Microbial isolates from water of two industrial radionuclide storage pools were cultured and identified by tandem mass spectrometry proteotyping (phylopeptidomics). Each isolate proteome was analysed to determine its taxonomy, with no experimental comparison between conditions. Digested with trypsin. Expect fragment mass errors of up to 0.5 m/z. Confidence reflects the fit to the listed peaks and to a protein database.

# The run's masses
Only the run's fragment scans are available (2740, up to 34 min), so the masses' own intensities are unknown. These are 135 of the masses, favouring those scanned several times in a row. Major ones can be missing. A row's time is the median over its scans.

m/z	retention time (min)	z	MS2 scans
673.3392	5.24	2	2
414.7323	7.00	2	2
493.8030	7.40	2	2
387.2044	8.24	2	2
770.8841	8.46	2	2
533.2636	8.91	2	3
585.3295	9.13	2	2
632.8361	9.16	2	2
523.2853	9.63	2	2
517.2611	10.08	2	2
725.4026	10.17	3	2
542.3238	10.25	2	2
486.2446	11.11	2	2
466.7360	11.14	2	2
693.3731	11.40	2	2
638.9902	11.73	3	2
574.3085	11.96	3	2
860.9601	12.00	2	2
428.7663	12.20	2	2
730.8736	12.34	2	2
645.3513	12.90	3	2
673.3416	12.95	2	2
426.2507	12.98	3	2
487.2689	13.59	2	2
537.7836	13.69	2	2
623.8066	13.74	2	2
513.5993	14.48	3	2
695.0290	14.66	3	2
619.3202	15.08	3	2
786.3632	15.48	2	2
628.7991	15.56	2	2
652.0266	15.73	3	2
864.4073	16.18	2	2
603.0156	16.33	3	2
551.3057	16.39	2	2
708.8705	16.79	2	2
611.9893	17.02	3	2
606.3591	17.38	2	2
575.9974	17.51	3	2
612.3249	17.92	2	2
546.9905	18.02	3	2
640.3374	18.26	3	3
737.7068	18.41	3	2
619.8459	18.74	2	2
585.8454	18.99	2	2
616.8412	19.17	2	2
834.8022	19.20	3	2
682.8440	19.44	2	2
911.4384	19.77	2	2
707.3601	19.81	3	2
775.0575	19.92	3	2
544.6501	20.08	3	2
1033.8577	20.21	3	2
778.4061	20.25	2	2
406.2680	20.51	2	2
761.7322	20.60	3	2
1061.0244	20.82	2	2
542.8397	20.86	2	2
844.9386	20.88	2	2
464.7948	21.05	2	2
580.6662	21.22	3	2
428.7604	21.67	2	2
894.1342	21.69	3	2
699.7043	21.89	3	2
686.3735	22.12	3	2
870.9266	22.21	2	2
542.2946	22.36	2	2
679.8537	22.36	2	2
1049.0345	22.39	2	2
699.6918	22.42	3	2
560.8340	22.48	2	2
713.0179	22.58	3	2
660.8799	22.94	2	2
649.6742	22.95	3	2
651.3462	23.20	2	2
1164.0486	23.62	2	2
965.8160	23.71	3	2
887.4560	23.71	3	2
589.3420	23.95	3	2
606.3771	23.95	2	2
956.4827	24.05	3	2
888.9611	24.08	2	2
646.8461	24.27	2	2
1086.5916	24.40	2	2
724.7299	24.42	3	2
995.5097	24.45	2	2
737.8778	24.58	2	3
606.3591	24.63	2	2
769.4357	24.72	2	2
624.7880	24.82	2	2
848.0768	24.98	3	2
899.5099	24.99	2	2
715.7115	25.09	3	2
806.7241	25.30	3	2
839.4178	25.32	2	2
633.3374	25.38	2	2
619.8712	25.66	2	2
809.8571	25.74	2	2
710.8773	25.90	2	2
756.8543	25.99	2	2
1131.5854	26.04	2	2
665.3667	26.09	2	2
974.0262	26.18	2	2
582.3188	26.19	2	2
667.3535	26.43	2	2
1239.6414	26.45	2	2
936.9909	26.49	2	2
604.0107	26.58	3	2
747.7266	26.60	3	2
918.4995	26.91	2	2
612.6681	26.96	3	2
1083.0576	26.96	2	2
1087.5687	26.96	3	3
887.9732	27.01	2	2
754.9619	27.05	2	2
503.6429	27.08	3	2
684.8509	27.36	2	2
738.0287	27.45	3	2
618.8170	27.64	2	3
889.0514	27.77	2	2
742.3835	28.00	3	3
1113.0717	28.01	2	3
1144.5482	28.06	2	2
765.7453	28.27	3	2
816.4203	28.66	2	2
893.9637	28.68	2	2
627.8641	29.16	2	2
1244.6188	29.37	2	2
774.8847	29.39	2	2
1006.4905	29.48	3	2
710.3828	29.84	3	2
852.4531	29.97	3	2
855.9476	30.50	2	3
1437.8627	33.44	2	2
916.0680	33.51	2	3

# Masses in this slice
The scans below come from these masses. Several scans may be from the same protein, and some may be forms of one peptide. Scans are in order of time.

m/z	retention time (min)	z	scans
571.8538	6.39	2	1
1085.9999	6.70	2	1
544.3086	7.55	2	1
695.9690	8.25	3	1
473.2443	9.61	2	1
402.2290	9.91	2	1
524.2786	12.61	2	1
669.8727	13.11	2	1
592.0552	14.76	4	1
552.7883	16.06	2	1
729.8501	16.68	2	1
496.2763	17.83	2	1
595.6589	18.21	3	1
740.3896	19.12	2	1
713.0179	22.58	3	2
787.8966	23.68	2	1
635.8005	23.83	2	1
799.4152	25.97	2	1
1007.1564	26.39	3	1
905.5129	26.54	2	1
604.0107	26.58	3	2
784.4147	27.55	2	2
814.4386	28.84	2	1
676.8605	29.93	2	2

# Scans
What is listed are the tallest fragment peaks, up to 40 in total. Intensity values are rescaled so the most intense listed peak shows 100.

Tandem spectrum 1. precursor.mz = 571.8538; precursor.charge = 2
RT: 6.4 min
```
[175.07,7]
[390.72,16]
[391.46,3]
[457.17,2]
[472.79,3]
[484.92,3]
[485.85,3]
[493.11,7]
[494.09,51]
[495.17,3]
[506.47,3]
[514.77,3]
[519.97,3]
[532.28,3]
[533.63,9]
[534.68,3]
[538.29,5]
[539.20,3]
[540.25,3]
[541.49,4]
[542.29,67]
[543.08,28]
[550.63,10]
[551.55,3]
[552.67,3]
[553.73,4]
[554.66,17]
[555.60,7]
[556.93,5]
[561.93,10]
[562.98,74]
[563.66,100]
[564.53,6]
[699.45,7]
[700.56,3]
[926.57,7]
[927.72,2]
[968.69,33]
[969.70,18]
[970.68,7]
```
Candidate peptides: none found

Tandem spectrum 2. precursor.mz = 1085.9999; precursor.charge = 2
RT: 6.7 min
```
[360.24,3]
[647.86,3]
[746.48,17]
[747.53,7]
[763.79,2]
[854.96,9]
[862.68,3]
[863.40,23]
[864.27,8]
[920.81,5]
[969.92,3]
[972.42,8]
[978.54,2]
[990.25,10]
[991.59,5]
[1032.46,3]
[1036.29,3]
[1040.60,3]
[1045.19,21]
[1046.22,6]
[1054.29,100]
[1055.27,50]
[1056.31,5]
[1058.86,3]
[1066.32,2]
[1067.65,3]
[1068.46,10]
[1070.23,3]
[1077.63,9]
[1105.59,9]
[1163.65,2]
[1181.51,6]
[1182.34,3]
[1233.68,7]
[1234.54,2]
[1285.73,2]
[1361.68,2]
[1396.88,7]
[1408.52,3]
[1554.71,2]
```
Candidate peptides: unassigned

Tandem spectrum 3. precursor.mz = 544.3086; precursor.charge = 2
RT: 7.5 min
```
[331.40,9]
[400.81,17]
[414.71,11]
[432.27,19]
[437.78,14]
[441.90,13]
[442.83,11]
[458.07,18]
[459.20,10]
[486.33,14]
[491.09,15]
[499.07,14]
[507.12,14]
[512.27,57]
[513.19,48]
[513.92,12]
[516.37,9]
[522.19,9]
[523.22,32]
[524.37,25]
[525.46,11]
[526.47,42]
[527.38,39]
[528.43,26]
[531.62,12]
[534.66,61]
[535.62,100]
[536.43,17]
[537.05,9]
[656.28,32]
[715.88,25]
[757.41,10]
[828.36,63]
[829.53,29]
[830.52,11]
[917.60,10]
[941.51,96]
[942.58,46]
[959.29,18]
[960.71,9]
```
Candidate peptides:
1) GLAERETAIK	80%
From: Elongation factor 3 (LEL_09304, A0A162MXA6, Akanthomyces lecanii), if the peptide is right
Fragment assignments:
- 432.27: y4
- 917.60: y8
- 656.28: b6
- 757.41: b7
- 828.36: b8
- 941.51: b9
- 414.71: b8^2 or y7-18^2
- 535.62: precursor-18^2
- 829.53: b8 M+1
- 942.58: b9 M+1

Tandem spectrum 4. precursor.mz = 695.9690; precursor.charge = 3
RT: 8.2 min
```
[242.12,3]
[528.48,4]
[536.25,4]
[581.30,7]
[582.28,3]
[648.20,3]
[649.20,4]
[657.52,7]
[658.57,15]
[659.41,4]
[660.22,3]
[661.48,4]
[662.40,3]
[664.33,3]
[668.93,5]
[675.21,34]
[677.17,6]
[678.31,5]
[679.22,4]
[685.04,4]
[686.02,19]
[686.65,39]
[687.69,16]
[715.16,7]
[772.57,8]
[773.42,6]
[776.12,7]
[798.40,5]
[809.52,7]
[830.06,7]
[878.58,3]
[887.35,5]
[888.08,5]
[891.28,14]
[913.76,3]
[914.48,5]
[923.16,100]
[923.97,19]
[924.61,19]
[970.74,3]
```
Candidate peptides:
1) LKADDDDEEEKFDAM(ox)GNK	99%
From: Elongation factor 3 (LEL_09304, A0A162MXA6, Akanthomyces lecanii)
Fragment assignments:
- 536.25: y5
- 798.40: y7
- 528.48: y9^2
- 657.52: y11^2
- 715.16: y12^2
- 772.57: y13^2
- 830.06: y14^2
- 887.35: y15^2
- 923.16: y16^2
- 242.12: b2
- 776.12: b13^2
- 970.74: b17^2
- 658.57: b6 or y17^3

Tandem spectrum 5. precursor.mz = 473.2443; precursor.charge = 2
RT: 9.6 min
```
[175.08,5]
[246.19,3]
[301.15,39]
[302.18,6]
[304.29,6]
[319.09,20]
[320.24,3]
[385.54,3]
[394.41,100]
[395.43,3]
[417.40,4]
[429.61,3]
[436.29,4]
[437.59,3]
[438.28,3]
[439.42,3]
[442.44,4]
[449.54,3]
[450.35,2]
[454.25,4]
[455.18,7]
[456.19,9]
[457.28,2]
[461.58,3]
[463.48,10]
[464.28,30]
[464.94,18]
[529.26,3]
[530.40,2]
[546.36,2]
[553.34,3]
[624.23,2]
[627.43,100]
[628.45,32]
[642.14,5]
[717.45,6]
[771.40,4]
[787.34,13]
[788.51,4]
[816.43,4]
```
Candidate peptides:
1) ASC(cam)PIIER	99%
From: 40S ribosomal protein S5 (LEL_09613, A0A162JMA9, Akanthomyces lecanii)
Fragment assignments:
- 175.08: y1
- 304.29: y2
- 417.40: y3
- 627.43: y5
- 787.34: y6
- 394.41: y6^2
- 319.09: b3
- 529.26: b5
- 771.40: b7
- 301.15: b3-18
- 624.23: b6-18
- 464.28: precursor-18^2
- 628.45: y5 M+1
- 788.51: y6 M+1

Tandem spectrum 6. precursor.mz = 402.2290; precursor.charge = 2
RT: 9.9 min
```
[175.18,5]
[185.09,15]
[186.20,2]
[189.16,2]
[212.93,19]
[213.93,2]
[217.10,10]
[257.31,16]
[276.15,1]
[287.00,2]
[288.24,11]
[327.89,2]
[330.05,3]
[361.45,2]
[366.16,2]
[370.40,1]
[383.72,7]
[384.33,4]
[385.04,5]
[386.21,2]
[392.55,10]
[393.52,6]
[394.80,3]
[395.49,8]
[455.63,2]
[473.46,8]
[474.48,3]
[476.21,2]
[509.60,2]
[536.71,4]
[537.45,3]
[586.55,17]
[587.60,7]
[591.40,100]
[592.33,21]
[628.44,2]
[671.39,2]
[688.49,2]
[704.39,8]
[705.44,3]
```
Candidate peptides:
1) VIDDITK	90%
From: Elongation factor 3 (LEL_09304, A0A162MXA6, Akanthomyces lecanii)
Fragment assignments:
- 361.45: y3
- 591.40: y5
- 704.39: y6
- 212.93: b2
- 185.09: a2
- 592.33: y5 M+1
- 705.44: y6 M+1

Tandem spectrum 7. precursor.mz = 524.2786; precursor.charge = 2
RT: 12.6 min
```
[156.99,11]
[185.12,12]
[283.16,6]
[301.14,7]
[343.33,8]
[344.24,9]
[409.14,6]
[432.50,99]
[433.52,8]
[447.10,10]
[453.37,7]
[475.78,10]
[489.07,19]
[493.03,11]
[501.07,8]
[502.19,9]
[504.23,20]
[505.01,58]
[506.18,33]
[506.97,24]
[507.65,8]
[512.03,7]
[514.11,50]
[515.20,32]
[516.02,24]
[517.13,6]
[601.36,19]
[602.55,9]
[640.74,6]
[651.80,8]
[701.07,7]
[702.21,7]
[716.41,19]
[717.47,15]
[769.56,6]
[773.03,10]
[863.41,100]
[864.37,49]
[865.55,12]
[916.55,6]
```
Candidate peptides:
1) (ac)-MASTAPTKAK	40%
From: Eukaryotic translation initiation factor 3 subunit G (TIF35, A0A168K298, Akanthomyces lecanii), if the peptide is right
Fragment assignments:
- 447.10: y4
- 716.41: y7
- 504.23: b5
- 601.36: b6
- 602.55: b6 M+1

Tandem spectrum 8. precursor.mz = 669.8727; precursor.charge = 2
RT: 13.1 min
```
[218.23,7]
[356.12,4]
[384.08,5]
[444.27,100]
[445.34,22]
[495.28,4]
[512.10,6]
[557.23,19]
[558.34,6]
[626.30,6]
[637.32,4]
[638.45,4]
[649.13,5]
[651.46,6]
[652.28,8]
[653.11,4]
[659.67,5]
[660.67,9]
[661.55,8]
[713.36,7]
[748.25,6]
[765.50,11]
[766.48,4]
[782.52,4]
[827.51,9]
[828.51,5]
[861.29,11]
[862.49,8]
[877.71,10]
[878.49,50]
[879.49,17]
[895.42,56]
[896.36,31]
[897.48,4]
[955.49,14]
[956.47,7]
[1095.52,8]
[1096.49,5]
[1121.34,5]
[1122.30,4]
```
Candidate peptides:
1) VGNIQNGVIPEAK	99%
From: Elongation factor 3 (LEL_09304, A0A162MXA6, Akanthomyces lecanii)
Fragment assignments:
- 218.23: y2
- 444.27: y4
- 557.23: y5
- 713.36: y7
- 827.51: y8
- 955.49: y9
- 384.08: b4
- 512.10: b5
- 626.30: b6
- 782.52: b8
- 895.42: b9
- 638.45: y6-18
- 495.28: b5-17
- 765.50: b8-17
- 878.49: b9-17
- 356.12: a4
- 660.67: precursor-18^2
- 445.34: y4 M+1
- 558.34: y5 M+1
- 766.48: b8-17 M+1
- 828.51: y8 M+1
- 879.49: b9-17 M+1
- 896.36: b9 M+1
- 956.47: y9 M+1

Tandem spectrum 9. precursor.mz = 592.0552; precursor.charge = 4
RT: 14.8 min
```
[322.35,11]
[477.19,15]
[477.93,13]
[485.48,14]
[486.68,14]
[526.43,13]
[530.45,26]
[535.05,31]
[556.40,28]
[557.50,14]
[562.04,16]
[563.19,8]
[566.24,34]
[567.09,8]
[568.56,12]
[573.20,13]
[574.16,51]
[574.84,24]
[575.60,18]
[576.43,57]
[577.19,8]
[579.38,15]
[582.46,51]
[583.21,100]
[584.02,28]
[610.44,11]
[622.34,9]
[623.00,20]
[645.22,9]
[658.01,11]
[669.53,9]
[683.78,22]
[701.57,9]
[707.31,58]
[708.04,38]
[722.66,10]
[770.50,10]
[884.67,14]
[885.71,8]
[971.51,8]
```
Candidate peptides:
1) M(ox)VADVDM(ox)KEALASGQFRPLVR	85%
From: Elongation factor 3 (LEL_09304, A0A162MXA6, Akanthomyces lecanii)
Fragment assignments:
- 530.45: y9^2
- 566.24: y10^2
- 658.01: y12^2
- 722.66: y13^2
- 707.31: y19^3
- 526.43: b9^2
- 562.04: b10^2
- 770.50: y6-17
- 622.34: y11^2 or y5-18

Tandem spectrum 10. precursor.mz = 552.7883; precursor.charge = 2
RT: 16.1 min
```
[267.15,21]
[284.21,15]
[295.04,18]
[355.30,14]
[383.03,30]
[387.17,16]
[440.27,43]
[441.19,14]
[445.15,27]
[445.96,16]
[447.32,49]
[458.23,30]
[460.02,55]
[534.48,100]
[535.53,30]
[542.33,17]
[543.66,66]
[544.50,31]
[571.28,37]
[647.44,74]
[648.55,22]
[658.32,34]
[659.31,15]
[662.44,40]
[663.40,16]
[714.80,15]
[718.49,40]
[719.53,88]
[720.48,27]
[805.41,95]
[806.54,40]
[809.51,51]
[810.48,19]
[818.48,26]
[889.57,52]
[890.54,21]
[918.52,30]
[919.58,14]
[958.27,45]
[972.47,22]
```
Candidate peptides:
1) GEISALSGGWK	99%
From: Elongation factor 3 (LEL_09304, A0A162MXA6, Akanthomyces lecanii)
Fragment assignments:
- 447.32: y4
- 534.48: y5
- 647.44: y6
- 718.49: y7
- 805.41: y8
- 918.52: y9
- 460.02: y9^2
- 387.17: b4
- 458.23: b5
- 571.28: b6
- 658.32: b7
- 440.27: b5-18
- 543.66: precursor-18^2
- 441.19: b5-18 M+1
- 535.53: y5 M+1
- 648.55: y6 M+1
- 659.31: b7 M+1
- 806.54: y8 M+1
- 919.58: y9 M+1

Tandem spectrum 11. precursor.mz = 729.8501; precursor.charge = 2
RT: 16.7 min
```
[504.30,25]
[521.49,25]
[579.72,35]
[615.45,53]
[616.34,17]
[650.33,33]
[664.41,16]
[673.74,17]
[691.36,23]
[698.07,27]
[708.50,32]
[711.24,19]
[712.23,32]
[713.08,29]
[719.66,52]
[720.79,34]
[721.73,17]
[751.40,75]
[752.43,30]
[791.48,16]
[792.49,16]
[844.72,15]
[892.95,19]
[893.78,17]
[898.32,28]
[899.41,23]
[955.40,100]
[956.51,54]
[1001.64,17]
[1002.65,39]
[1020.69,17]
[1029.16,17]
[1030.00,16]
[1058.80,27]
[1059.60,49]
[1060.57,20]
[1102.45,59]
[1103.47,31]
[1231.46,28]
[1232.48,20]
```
Candidate peptides:
1) LNEFGFTEQM(ox)VK	99%
From: Elongation factor 3 (LEL_09304, A0A162MXA6, Akanthomyces lecanii)
Fragment assignments:
- 521.49: y4
- 650.33: y5
- 751.40: y6
- 898.32: y7
- 955.40: y8
- 1102.45: y9
- 1231.46: y10
- 504.30: b4
- 708.50: b6
- 691.36: b6-17
- 791.48: b7-18
- 752.43: y6 M+1
- 956.51: y8 M+1
- 1103.47: y9 M+1
- 1232.48: y10 M+1

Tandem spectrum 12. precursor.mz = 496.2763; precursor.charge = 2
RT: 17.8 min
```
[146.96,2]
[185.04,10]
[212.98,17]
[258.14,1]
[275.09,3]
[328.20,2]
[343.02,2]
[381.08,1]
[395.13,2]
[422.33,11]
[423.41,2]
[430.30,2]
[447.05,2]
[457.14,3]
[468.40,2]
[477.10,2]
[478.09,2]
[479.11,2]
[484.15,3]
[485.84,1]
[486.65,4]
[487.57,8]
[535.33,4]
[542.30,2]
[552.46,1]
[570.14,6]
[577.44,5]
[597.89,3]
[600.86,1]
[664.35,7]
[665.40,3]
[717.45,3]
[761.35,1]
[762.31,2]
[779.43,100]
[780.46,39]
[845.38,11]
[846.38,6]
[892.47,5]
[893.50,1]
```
Candidate peptides:
1) VLDELFQK	99%
From: Elongation factor 3 (LEL_09304, A0A162MXA6, Akanthomyces lecanii)
Fragment assignments:
- 275.09: y2
- 422.33: y3
- 535.33: y4
- 664.35: y5
- 779.43: y6
- 892.47: y7
- 212.98: b2
- 328.20: b3
- 457.14: b4
- 570.14: b5
- 717.45: b6
- 845.38: b7
- 185.04: a2
- 542.30: a5
- 423.41: y3 M+1
- 665.40: y5 M+1
- 780.46: y6 M+1
- 846.38: b7 M+1
- 893.50: y7 M+1

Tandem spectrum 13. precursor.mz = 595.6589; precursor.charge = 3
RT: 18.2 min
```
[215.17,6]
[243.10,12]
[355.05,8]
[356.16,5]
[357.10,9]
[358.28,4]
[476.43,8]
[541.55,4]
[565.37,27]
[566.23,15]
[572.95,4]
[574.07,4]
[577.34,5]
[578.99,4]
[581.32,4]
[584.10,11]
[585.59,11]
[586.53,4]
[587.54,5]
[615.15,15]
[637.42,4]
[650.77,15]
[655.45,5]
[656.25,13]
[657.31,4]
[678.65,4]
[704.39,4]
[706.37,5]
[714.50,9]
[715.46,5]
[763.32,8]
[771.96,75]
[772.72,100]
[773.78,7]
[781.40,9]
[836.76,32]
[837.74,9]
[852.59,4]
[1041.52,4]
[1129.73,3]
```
Candidate peptides:
1) IEDQAVPTKVIDDITK	99%
From: Elongation factor 3 (LEL_09304, A0A162MXA6, Akanthomyces lecanii)
Fragment assignments:
- 476.43: y4
- 704.39: y6
- 1129.73: y10
- 565.37: y10^2
- 615.15: y11^2
- 650.77: y12^2
- 714.50: y13^2
- 771.96: y14^2
- 836.76: y15^2
- 243.10: b2
- 656.25: b6
- 541.55: b10^2
- 655.45: b12^2
- 215.17: a2
- 763.32: y14-18^2 or y14-17^2
- 657.31: b6 M+1

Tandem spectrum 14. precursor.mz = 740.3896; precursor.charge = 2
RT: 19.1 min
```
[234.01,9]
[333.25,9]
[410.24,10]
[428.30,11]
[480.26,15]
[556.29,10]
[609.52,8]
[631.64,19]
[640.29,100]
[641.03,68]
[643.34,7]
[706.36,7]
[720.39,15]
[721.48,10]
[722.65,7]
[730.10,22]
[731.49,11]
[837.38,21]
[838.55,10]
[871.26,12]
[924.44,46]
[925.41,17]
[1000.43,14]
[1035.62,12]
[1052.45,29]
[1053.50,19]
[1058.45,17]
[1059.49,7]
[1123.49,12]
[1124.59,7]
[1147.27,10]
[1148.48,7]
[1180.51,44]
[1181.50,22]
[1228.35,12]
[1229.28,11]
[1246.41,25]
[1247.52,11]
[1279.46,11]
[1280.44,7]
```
Candidate peptides: not identified

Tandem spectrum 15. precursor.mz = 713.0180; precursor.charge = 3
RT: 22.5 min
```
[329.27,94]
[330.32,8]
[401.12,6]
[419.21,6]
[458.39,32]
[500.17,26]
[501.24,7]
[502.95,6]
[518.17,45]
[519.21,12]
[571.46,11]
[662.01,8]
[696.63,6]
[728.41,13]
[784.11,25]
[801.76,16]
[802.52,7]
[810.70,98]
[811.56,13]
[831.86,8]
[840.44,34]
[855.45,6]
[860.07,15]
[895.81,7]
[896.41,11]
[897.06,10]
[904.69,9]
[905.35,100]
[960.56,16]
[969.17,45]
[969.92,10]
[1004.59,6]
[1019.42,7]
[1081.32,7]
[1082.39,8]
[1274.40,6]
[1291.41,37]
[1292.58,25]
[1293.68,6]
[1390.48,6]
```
Candidate peptides: no reliable match

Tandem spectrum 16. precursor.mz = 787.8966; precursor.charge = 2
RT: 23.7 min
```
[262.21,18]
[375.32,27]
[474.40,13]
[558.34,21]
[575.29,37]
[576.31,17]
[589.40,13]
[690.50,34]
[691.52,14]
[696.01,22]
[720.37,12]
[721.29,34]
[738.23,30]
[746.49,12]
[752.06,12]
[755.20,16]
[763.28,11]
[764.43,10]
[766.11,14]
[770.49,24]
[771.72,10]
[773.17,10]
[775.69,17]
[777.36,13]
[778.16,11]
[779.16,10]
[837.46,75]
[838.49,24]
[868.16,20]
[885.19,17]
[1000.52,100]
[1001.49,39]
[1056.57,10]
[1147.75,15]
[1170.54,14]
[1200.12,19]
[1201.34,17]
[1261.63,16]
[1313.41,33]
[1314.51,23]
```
Candidate peptides:
1) AIENFYFTDVISR	99%
From: NADH-ubiquinone oxidoreductase 78 kDa subunit, mitochondrial (LEL_08044, A0A168EZT3, Akanthomyces lecanii)
Fragment assignments:
- 262.21: y2
- 375.32: y3
- 474.40: y4
- 589.40: y5
- 690.50: y6
- 837.46: y7
- 1000.52: y8
- 1147.75: y9
- 1261.63: y10
- 696.01: y11^2
- 575.29: b5
- 738.23: b6
- 885.19: b7
- 1313.41: b11
- 558.34: b5-17
- 720.37: b6-18
- 721.29: b6-17
- 576.31: b5 M+1
- 691.52: y6 M+1
- 838.49: y7 M+1
- 1001.49: y8 M+1
- 1314.51: b11 M+1

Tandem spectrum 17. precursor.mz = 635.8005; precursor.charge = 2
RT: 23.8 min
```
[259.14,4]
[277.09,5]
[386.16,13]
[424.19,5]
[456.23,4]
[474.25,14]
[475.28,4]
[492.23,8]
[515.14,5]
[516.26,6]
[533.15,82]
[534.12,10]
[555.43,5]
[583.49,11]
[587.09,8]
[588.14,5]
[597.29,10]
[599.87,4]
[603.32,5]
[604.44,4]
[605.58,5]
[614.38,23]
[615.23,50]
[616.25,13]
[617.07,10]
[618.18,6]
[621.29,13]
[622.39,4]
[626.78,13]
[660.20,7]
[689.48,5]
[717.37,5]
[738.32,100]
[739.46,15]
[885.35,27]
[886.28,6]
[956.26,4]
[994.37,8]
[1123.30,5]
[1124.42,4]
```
Candidate peptides:
1) SNLAFVGGTFEE	99%
From: Succinate/fumarate mitochondrial transporter (LEL_08119, A0A162KGD9, Akanthomyces lecanii)
Fragment assignments:
- 277.09: y2
- 424.19: y3
- 738.32: y7
- 885.35: y8
- 956.26: y9
- 386.16: b4
- 533.15: b5
- 689.48: b7
- 994.37: b10
- 1123.30: b11
- 259.14: y2-18
- 621.29: y6-18
- 515.14: b5-18
- 516.26: b5-17
- 614.38: b6-18
- 615.23: b6-17
- 626.78: precursor-18^2
- 534.12: b5 M+1
- 616.25: b6-17 M+1
- 622.39: y6-18 M+1
- 739.46: y7 M+1
- 886.28: y8 M+1
- 1124.42: b11 M+1

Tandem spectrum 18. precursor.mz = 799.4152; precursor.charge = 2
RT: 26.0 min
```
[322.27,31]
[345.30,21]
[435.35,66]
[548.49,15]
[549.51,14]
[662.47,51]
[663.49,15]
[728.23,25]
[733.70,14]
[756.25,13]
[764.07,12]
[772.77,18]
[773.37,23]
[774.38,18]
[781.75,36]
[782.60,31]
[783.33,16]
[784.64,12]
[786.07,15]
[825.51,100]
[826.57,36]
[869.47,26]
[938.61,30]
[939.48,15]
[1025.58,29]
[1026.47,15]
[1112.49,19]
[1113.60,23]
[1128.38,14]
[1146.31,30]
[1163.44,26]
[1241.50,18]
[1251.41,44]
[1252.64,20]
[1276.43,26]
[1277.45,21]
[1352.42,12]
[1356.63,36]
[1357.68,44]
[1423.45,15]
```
Candidate peptides:
1) LQDESSLYNIIFR	99%
From: Eukaryotic translation initiation factor 3 subunit C (NIP1, A0A168HWJ8, Akanthomyces lecanii)
Fragment assignments:
- 322.27: y2
- 435.35: y3
- 548.49: y4
- 662.47: y5
- 825.51: y6
- 938.61: y7
- 1025.58: y8
- 1112.49: y9
- 1241.50: y10
- 1356.63: y11
- 773.37: b7
- 1163.44: b10
- 1276.43: b11
- 756.25: b7-17
- 663.49: y5 M+1
- 826.57: y6 M+1
- 939.48: y7 M+1
- 1026.47: y8 M+1
- 1277.45: b11 M+1

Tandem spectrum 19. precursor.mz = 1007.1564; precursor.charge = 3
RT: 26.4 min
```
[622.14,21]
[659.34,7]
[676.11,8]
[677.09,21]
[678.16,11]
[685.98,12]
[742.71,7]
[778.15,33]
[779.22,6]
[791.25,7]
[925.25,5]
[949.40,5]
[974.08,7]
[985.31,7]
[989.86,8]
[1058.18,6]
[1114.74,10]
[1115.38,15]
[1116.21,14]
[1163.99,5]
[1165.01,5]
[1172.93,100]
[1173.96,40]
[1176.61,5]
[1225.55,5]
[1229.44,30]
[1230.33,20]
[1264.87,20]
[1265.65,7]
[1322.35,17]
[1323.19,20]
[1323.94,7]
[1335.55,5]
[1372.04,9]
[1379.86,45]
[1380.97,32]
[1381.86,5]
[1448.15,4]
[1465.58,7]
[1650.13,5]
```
Candidate peptides:
1) VPVRPTDLPVPAELDPGPQPGPDDEPEDA	75%
From: Flagellar biosynthetic protein FlhB (flhB, B2UHW8, Ralstonia pickettii), if the peptide is right
Fragment assignments:
- 622.14: b12^2
- 1372.04: b13
- 1115.38: b22^2
- 1172.93: b23^2
- 1465.58: b28^2
- 1176.61: y23-18^2
- 1225.55: b12-17
- 1058.18: b21-18^2

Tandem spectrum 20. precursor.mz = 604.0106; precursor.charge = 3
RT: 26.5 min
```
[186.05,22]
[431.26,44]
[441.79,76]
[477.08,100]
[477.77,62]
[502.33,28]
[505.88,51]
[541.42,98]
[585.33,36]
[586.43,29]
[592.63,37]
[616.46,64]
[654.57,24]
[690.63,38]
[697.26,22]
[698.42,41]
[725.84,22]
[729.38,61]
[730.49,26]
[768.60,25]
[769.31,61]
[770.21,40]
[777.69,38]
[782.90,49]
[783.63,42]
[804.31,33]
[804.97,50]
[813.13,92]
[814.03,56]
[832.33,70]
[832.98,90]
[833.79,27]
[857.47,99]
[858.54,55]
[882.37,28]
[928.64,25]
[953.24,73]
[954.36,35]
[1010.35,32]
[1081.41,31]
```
Candidate peptides:
1) NAASAAVLAIAGAINANAVK	99%
From: Elongation factor 3 (LEL_09304, A0A162MXA6, Akanthomyces lecanii)
Fragment assignments:
- 431.26: y4
- 502.33: y5
- 616.46: y6
- 729.38: y7
- 857.47: y9
- 928.64: y10
- 777.69: y17^2
- 813.13: y18^2
- 186.05: b2
- 585.33: b7
- 769.31: b9
- 882.37: b10
- 441.79: b10^2
- 477.08: b11^2
- 505.88: b12^2
- 541.42: b13^2
- 690.63: b16^2
- 782.90: b18^2
- 832.33: b19^2
- 768.60: y17-18^2
- 654.57: y14-17^2 or b15^2
- 698.42: b8 or y15^2
- 730.49: y7 M+1
- 770.21: b9 M+1
- 858.54: y9 M+1

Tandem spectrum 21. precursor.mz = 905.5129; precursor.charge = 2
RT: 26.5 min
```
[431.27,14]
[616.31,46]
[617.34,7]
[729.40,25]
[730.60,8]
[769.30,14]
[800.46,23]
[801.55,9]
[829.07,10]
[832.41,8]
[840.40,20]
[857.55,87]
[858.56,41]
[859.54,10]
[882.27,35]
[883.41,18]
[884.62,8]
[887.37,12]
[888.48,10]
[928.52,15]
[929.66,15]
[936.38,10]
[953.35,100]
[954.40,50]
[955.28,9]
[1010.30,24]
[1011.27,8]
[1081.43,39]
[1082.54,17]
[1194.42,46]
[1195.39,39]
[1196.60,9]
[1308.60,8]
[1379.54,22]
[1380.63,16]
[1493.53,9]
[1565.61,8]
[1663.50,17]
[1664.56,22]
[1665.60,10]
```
The same neutral mass as scan 20, in a different charge state and at about the same time. Recurring here: scan 20's b9, b10, y4, y6, y7, y9 and y10.
Candidate peptides:
1) NAASAAVLAIAGAINANAVK	99%
From: Elongation factor 3 (LEL_09304, A0A162MXA6, Akanthomyces lecanii)
Fragment assignments:
- 431.27: y4
- 616.31: y6
- 729.40: y7
- 800.46: y8
- 857.55: y9
- 928.52: y10
- 769.30: b9
- 882.27: b10
- 953.35: b11
- 1010.30: b12
- 1081.43: b13
- 1194.42: b14
- 1308.60: b15
- 1379.54: b16
- 1493.53: b17
- 840.40: y9-17
- 936.38: b11-17
- 617.34: y6 M+1
- 730.60: y7 M+1
- 801.55: y8 M+1
- 858.56: y9 M+1
- 883.41: b10 M+1
- 954.40: b11 M+1
- 1011.27: b12 M+1
- 1082.54: b13 M+1
- 1195.39: b14 M+1
- 1380.63: b16 M+1

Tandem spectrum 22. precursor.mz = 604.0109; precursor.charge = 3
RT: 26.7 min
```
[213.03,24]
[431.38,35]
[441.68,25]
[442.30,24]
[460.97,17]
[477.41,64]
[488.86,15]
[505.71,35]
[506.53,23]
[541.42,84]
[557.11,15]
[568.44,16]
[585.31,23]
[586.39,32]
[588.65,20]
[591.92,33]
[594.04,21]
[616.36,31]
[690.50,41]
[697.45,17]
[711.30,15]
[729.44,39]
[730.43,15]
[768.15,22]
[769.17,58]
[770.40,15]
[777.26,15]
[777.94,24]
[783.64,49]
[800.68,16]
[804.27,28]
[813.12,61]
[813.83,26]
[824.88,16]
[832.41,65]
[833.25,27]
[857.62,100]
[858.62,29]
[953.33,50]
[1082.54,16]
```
Same neutral mass as scan 21, in a different charge state and at about the same time. Shared peaks include scan 21's b11, y4, y6, y7, y8 and y9.
Candidate peptides:
1) NAASAAVLAIAGAINANAVK	99%
From: Elongation factor 3 (LEL_09304, A0A162MXA6, Akanthomyces lecanii)
Fragment assignments:
- 431.38: y4
- 616.36: y6
- 729.44: y7
- 800.68: y8
- 857.62: y9
- 557.11: y12^2
- 777.94: y17^2
- 813.12: y18^2
- 585.31: b7
- 441.68: b10^2
- 953.33: b11
- 477.41: b11^2
- 505.71: b12^2
- 541.42: b13^2
- 690.50: b16^2
- 832.41: b19^2
- 711.30: y7-18
- 730.43: y7 M+1
- 858.62: y9 M+1

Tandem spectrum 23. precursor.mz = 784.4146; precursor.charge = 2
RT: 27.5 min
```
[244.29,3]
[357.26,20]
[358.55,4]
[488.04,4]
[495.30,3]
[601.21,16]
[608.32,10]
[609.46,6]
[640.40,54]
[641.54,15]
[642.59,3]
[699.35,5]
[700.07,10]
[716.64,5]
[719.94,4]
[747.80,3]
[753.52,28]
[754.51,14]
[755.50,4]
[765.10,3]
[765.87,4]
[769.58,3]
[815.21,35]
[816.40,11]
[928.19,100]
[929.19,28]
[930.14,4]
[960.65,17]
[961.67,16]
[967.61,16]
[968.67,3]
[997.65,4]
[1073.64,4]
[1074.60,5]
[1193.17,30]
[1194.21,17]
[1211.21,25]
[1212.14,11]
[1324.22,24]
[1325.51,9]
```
Candidate peptides:
1) (ac)-SEGGDIDVLPSVLPK	99%
From: 40S ribosomal protein S5 (LEL_09613, A0A162JMA9, Akanthomyces lecanii)
Fragment assignments:
- 244.29: y2
- 357.26: y3
- 640.40: y6
- 753.52: y7
- 967.61: y9
- 719.94: y14^2
- 488.04: b5
- 601.21: b6
- 815.21: b8
- 928.19: b9
- 641.54: y6 M+1
- 754.51: y7 M+1
- 816.40: b8 M+1
- 929.19: b9 M+1
- 968.67: y9 M+1

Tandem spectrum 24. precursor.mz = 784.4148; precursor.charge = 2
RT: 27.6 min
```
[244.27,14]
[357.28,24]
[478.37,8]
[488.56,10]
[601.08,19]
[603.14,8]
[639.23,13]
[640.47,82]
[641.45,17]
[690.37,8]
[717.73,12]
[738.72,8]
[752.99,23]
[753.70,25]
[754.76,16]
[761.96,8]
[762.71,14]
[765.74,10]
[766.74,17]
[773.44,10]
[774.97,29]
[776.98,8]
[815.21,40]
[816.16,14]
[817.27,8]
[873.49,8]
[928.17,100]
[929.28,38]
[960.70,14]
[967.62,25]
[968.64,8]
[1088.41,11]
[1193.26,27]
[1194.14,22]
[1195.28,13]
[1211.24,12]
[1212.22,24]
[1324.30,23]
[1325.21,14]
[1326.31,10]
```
Same precursor as scan 23 and at about the same time. The peaks in common include scan 23's b6, b8, b9, y2, y3, y6 and y9.
Candidate peptides:
1) (ac)-SEGGDIDVLPSVLPK	99%
From: 40S ribosomal protein S5 (LEL_09613, A0A162JMA9, Akanthomyces lecanii)
Fragment assignments:
- 244.27: y2
- 357.28: y3
- 640.47: y6
- 967.62: y9
- 601.08: b6
- 815.21: b8
- 928.17: b9
- 1211.24: b12
- 1324.30: b13
- 641.45: y6 M+1
- 816.16: b8 M+1
- 929.28: b9 M+1
- 968.64: y9 M+1
- 1325.21: b13 M+1

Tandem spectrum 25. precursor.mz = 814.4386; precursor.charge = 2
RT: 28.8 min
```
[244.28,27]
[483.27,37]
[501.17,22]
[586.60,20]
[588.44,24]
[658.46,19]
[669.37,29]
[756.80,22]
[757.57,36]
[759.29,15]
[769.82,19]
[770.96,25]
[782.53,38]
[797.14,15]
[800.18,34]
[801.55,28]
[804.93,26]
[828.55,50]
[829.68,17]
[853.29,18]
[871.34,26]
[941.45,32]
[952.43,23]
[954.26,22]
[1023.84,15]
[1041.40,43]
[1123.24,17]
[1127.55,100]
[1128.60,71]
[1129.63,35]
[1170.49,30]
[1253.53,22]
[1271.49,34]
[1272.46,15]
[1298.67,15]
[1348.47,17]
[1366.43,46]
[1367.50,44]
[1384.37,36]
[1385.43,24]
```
Candidate peptides:
1) DGTGGIWIAVAETIPK	99%
From: UDP-galactopyranose mutase (LEL_09584, A0A168C6A4, Akanthomyces lecanii)
Fragment assignments:
- 658.46: y6
- 828.55: y8
- 941.45: y9
- 1127.55: y10
- 756.80: y15^2
- 501.17: b6
- 800.18: b8
- 871.34: b9
- 1041.40: b11
- 1170.49: b12
- 1271.49: b13
- 853.29: b9-18
- 952.43: b10-18
- 1253.53: b13-18
- 829.68: y8 M+1
- 1128.60: y10 M+1
- 1272.46: b13 M+1

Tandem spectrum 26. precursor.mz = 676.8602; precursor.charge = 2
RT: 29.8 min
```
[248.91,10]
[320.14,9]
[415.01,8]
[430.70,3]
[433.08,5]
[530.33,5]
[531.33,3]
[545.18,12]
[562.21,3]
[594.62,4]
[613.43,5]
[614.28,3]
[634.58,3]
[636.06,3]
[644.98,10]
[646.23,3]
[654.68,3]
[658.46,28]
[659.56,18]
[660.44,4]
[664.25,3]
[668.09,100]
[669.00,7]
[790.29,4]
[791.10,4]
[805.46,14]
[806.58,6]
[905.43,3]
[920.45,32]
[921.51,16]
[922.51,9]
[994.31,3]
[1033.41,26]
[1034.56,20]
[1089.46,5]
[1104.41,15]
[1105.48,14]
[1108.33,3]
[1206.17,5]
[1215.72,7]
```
Candidate peptides:
1) M(ox)TALDFIDALVK	99%
From: Elongation factor 3 (LEL_09304, A0A162MXA6, Akanthomyces lecanii)
Fragment assignments:
- 545.18: y5
- 658.46: y6
- 805.46: y7
- 920.45: y8
- 1033.41: y9
- 1104.41: y10
- 248.91: b2
- 320.14: b3
- 433.08: b4
- 994.31: b9
- 415.01: b4-18
- 790.29: b7-18
- 905.43: b8-18
- 1089.46: b10-18
- 668.09: precursor-18^2
- 806.58: y7 M+1
- 921.51: y8 M+1
- 1034.56: y9 M+1

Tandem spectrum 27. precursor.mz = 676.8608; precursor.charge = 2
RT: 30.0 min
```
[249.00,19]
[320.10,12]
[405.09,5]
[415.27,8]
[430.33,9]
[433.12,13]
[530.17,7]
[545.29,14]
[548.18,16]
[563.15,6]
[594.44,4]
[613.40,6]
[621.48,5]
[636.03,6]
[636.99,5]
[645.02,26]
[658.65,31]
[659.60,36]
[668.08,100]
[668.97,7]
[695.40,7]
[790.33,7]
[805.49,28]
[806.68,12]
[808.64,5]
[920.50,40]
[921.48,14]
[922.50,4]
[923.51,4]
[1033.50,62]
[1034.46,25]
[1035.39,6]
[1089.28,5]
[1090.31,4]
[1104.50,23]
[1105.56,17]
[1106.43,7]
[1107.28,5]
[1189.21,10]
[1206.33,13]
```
Same precursor as scan 26 and at about the same time. The peaks in common include scan 26's b3, b4, y5, y6, y7, y8, y9 and y10.
Candidate peptides:
1) M(ox)TALDFIDALVK	99%
From: Elongation factor 3 (LEL_09304, A0A162MXA6, Akanthomyces lecanii)
Fragment assignments:
- 430.33: y4
- 545.29: y5
- 658.65: y6
- 805.49: y7
- 920.50: y8
- 1033.50: y9
- 1104.50: y10
- 249.00: b2
- 320.10: b3
- 433.12: b4
- 548.18: b5
- 695.40: b6
- 1206.33: b11
- 594.44: y11-18^2
- 415.27: b4-18
- 530.17: b5-18
- 790.33: b7-18
- 405.09: a4
- 668.08: precursor-18^2
- 806.68: y7 M+1
- 921.48: y8 M+1
- 1034.46: y9 M+1
- 1105.56: y10 M+1

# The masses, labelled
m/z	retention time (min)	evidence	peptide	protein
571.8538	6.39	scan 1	unknown	-
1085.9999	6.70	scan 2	unknown	-
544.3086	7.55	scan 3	GLAERETAIK (uncertain)	Elongation factor 3 (A0A162MXA6), if the peptide is right
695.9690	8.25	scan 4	LKADDDDEEEKFDAM(ox)GNK	Elongation factor 3 (A0A162MXA6)
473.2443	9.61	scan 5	ASC(cam)PIIER	40S ribosomal protein S5 (A0A162JMA9)
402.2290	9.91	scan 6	VIDDITK	Elongation factor 3 (A0A162MXA6)
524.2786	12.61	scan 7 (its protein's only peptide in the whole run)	(ac)-MASTAPTKAK (only a guess)	TIF35, if the peptide is right (rests on one peptide)
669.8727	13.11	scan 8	VGNIQNGVIPEAK	Elongation factor 3 (A0A162MXA6)
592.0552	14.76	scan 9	M(ox)VADVDM(ox)KEALASGQFRPLVR	Elongation factor 3 (A0A162MXA6)
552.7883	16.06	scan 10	GEISALSGGWK	Elongation factor 3 (A0A162MXA6)
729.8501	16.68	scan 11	LNEFGFTEQM(ox)VK	Elongation factor 3 (A0A162MXA6)
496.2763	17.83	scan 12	VLDELFQK	Elongation factor 3 (A0A162MXA6)
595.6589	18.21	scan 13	IEDQAVPTKVIDDITK	Elongation factor 3 (A0A162MXA6)
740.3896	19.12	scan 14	unknown	-
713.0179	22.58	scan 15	unknown	-
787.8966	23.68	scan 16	AIENFYFTDVISR	NADH-ubiquinone oxidoreductase 78 kDa subunit, mitochondrial (A0A168EZT3)
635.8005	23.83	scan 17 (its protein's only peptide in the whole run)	SNLAFVGGTFEE	Succinate/fumarate mitochondrial transporter (A0A162KGD9) (rests on one peptide)
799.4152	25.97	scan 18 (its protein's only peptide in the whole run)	LQDESSLYNIIFR	NIP1 (rests on one peptide)
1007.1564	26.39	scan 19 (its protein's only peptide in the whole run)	VPVRPTDLPVPAELDPGPQPGPDDEPEDA (uncertain)	flhB, if the peptide is right (rests on one peptide)
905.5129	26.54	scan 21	NAASAAVLAIAGAINANAVK	Elongation factor 3 (A0A162MXA6)
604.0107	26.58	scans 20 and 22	NAASAAVLAIAGAINANAVK	Elongation factor 3 (A0A162MXA6)
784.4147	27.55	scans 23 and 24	(ac)-SEGGDIDVLPSVLPK	40S ribosomal protein S5 (A0A162JMA9)
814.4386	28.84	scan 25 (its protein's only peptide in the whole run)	DGTGGIWIAVAETIPK	UDP-galactopyranose mutase (A0A168C6A4) (rests on one peptide)
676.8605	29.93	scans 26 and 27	M(ox)TALDFIDALVK	Elongation factor 3 (A0A162MXA6)

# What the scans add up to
- Scans 4, 6, 8, 9, 10, 11, 12, 13, 20, 21, 22, 26 and 27: 10 peptides of Elongation factor 3 (LEL_09304, A0A162MXA6, Akanthomyces lecanii). These scans cover residues 10-17, 42-57, 112-131, 151-162, 324-336, 537-559, 862-882 and 998-1015 of its 1053 residues. Scan 3 may belong here too.
- Scans 5, 23 and 24: 2 peptides of 40S ribosomal protein S5 (LEL_09613, A0A162JMA9, Akanthomyces lecanii). These scans cover residues 2-16 and 69-76 of its 209 residues.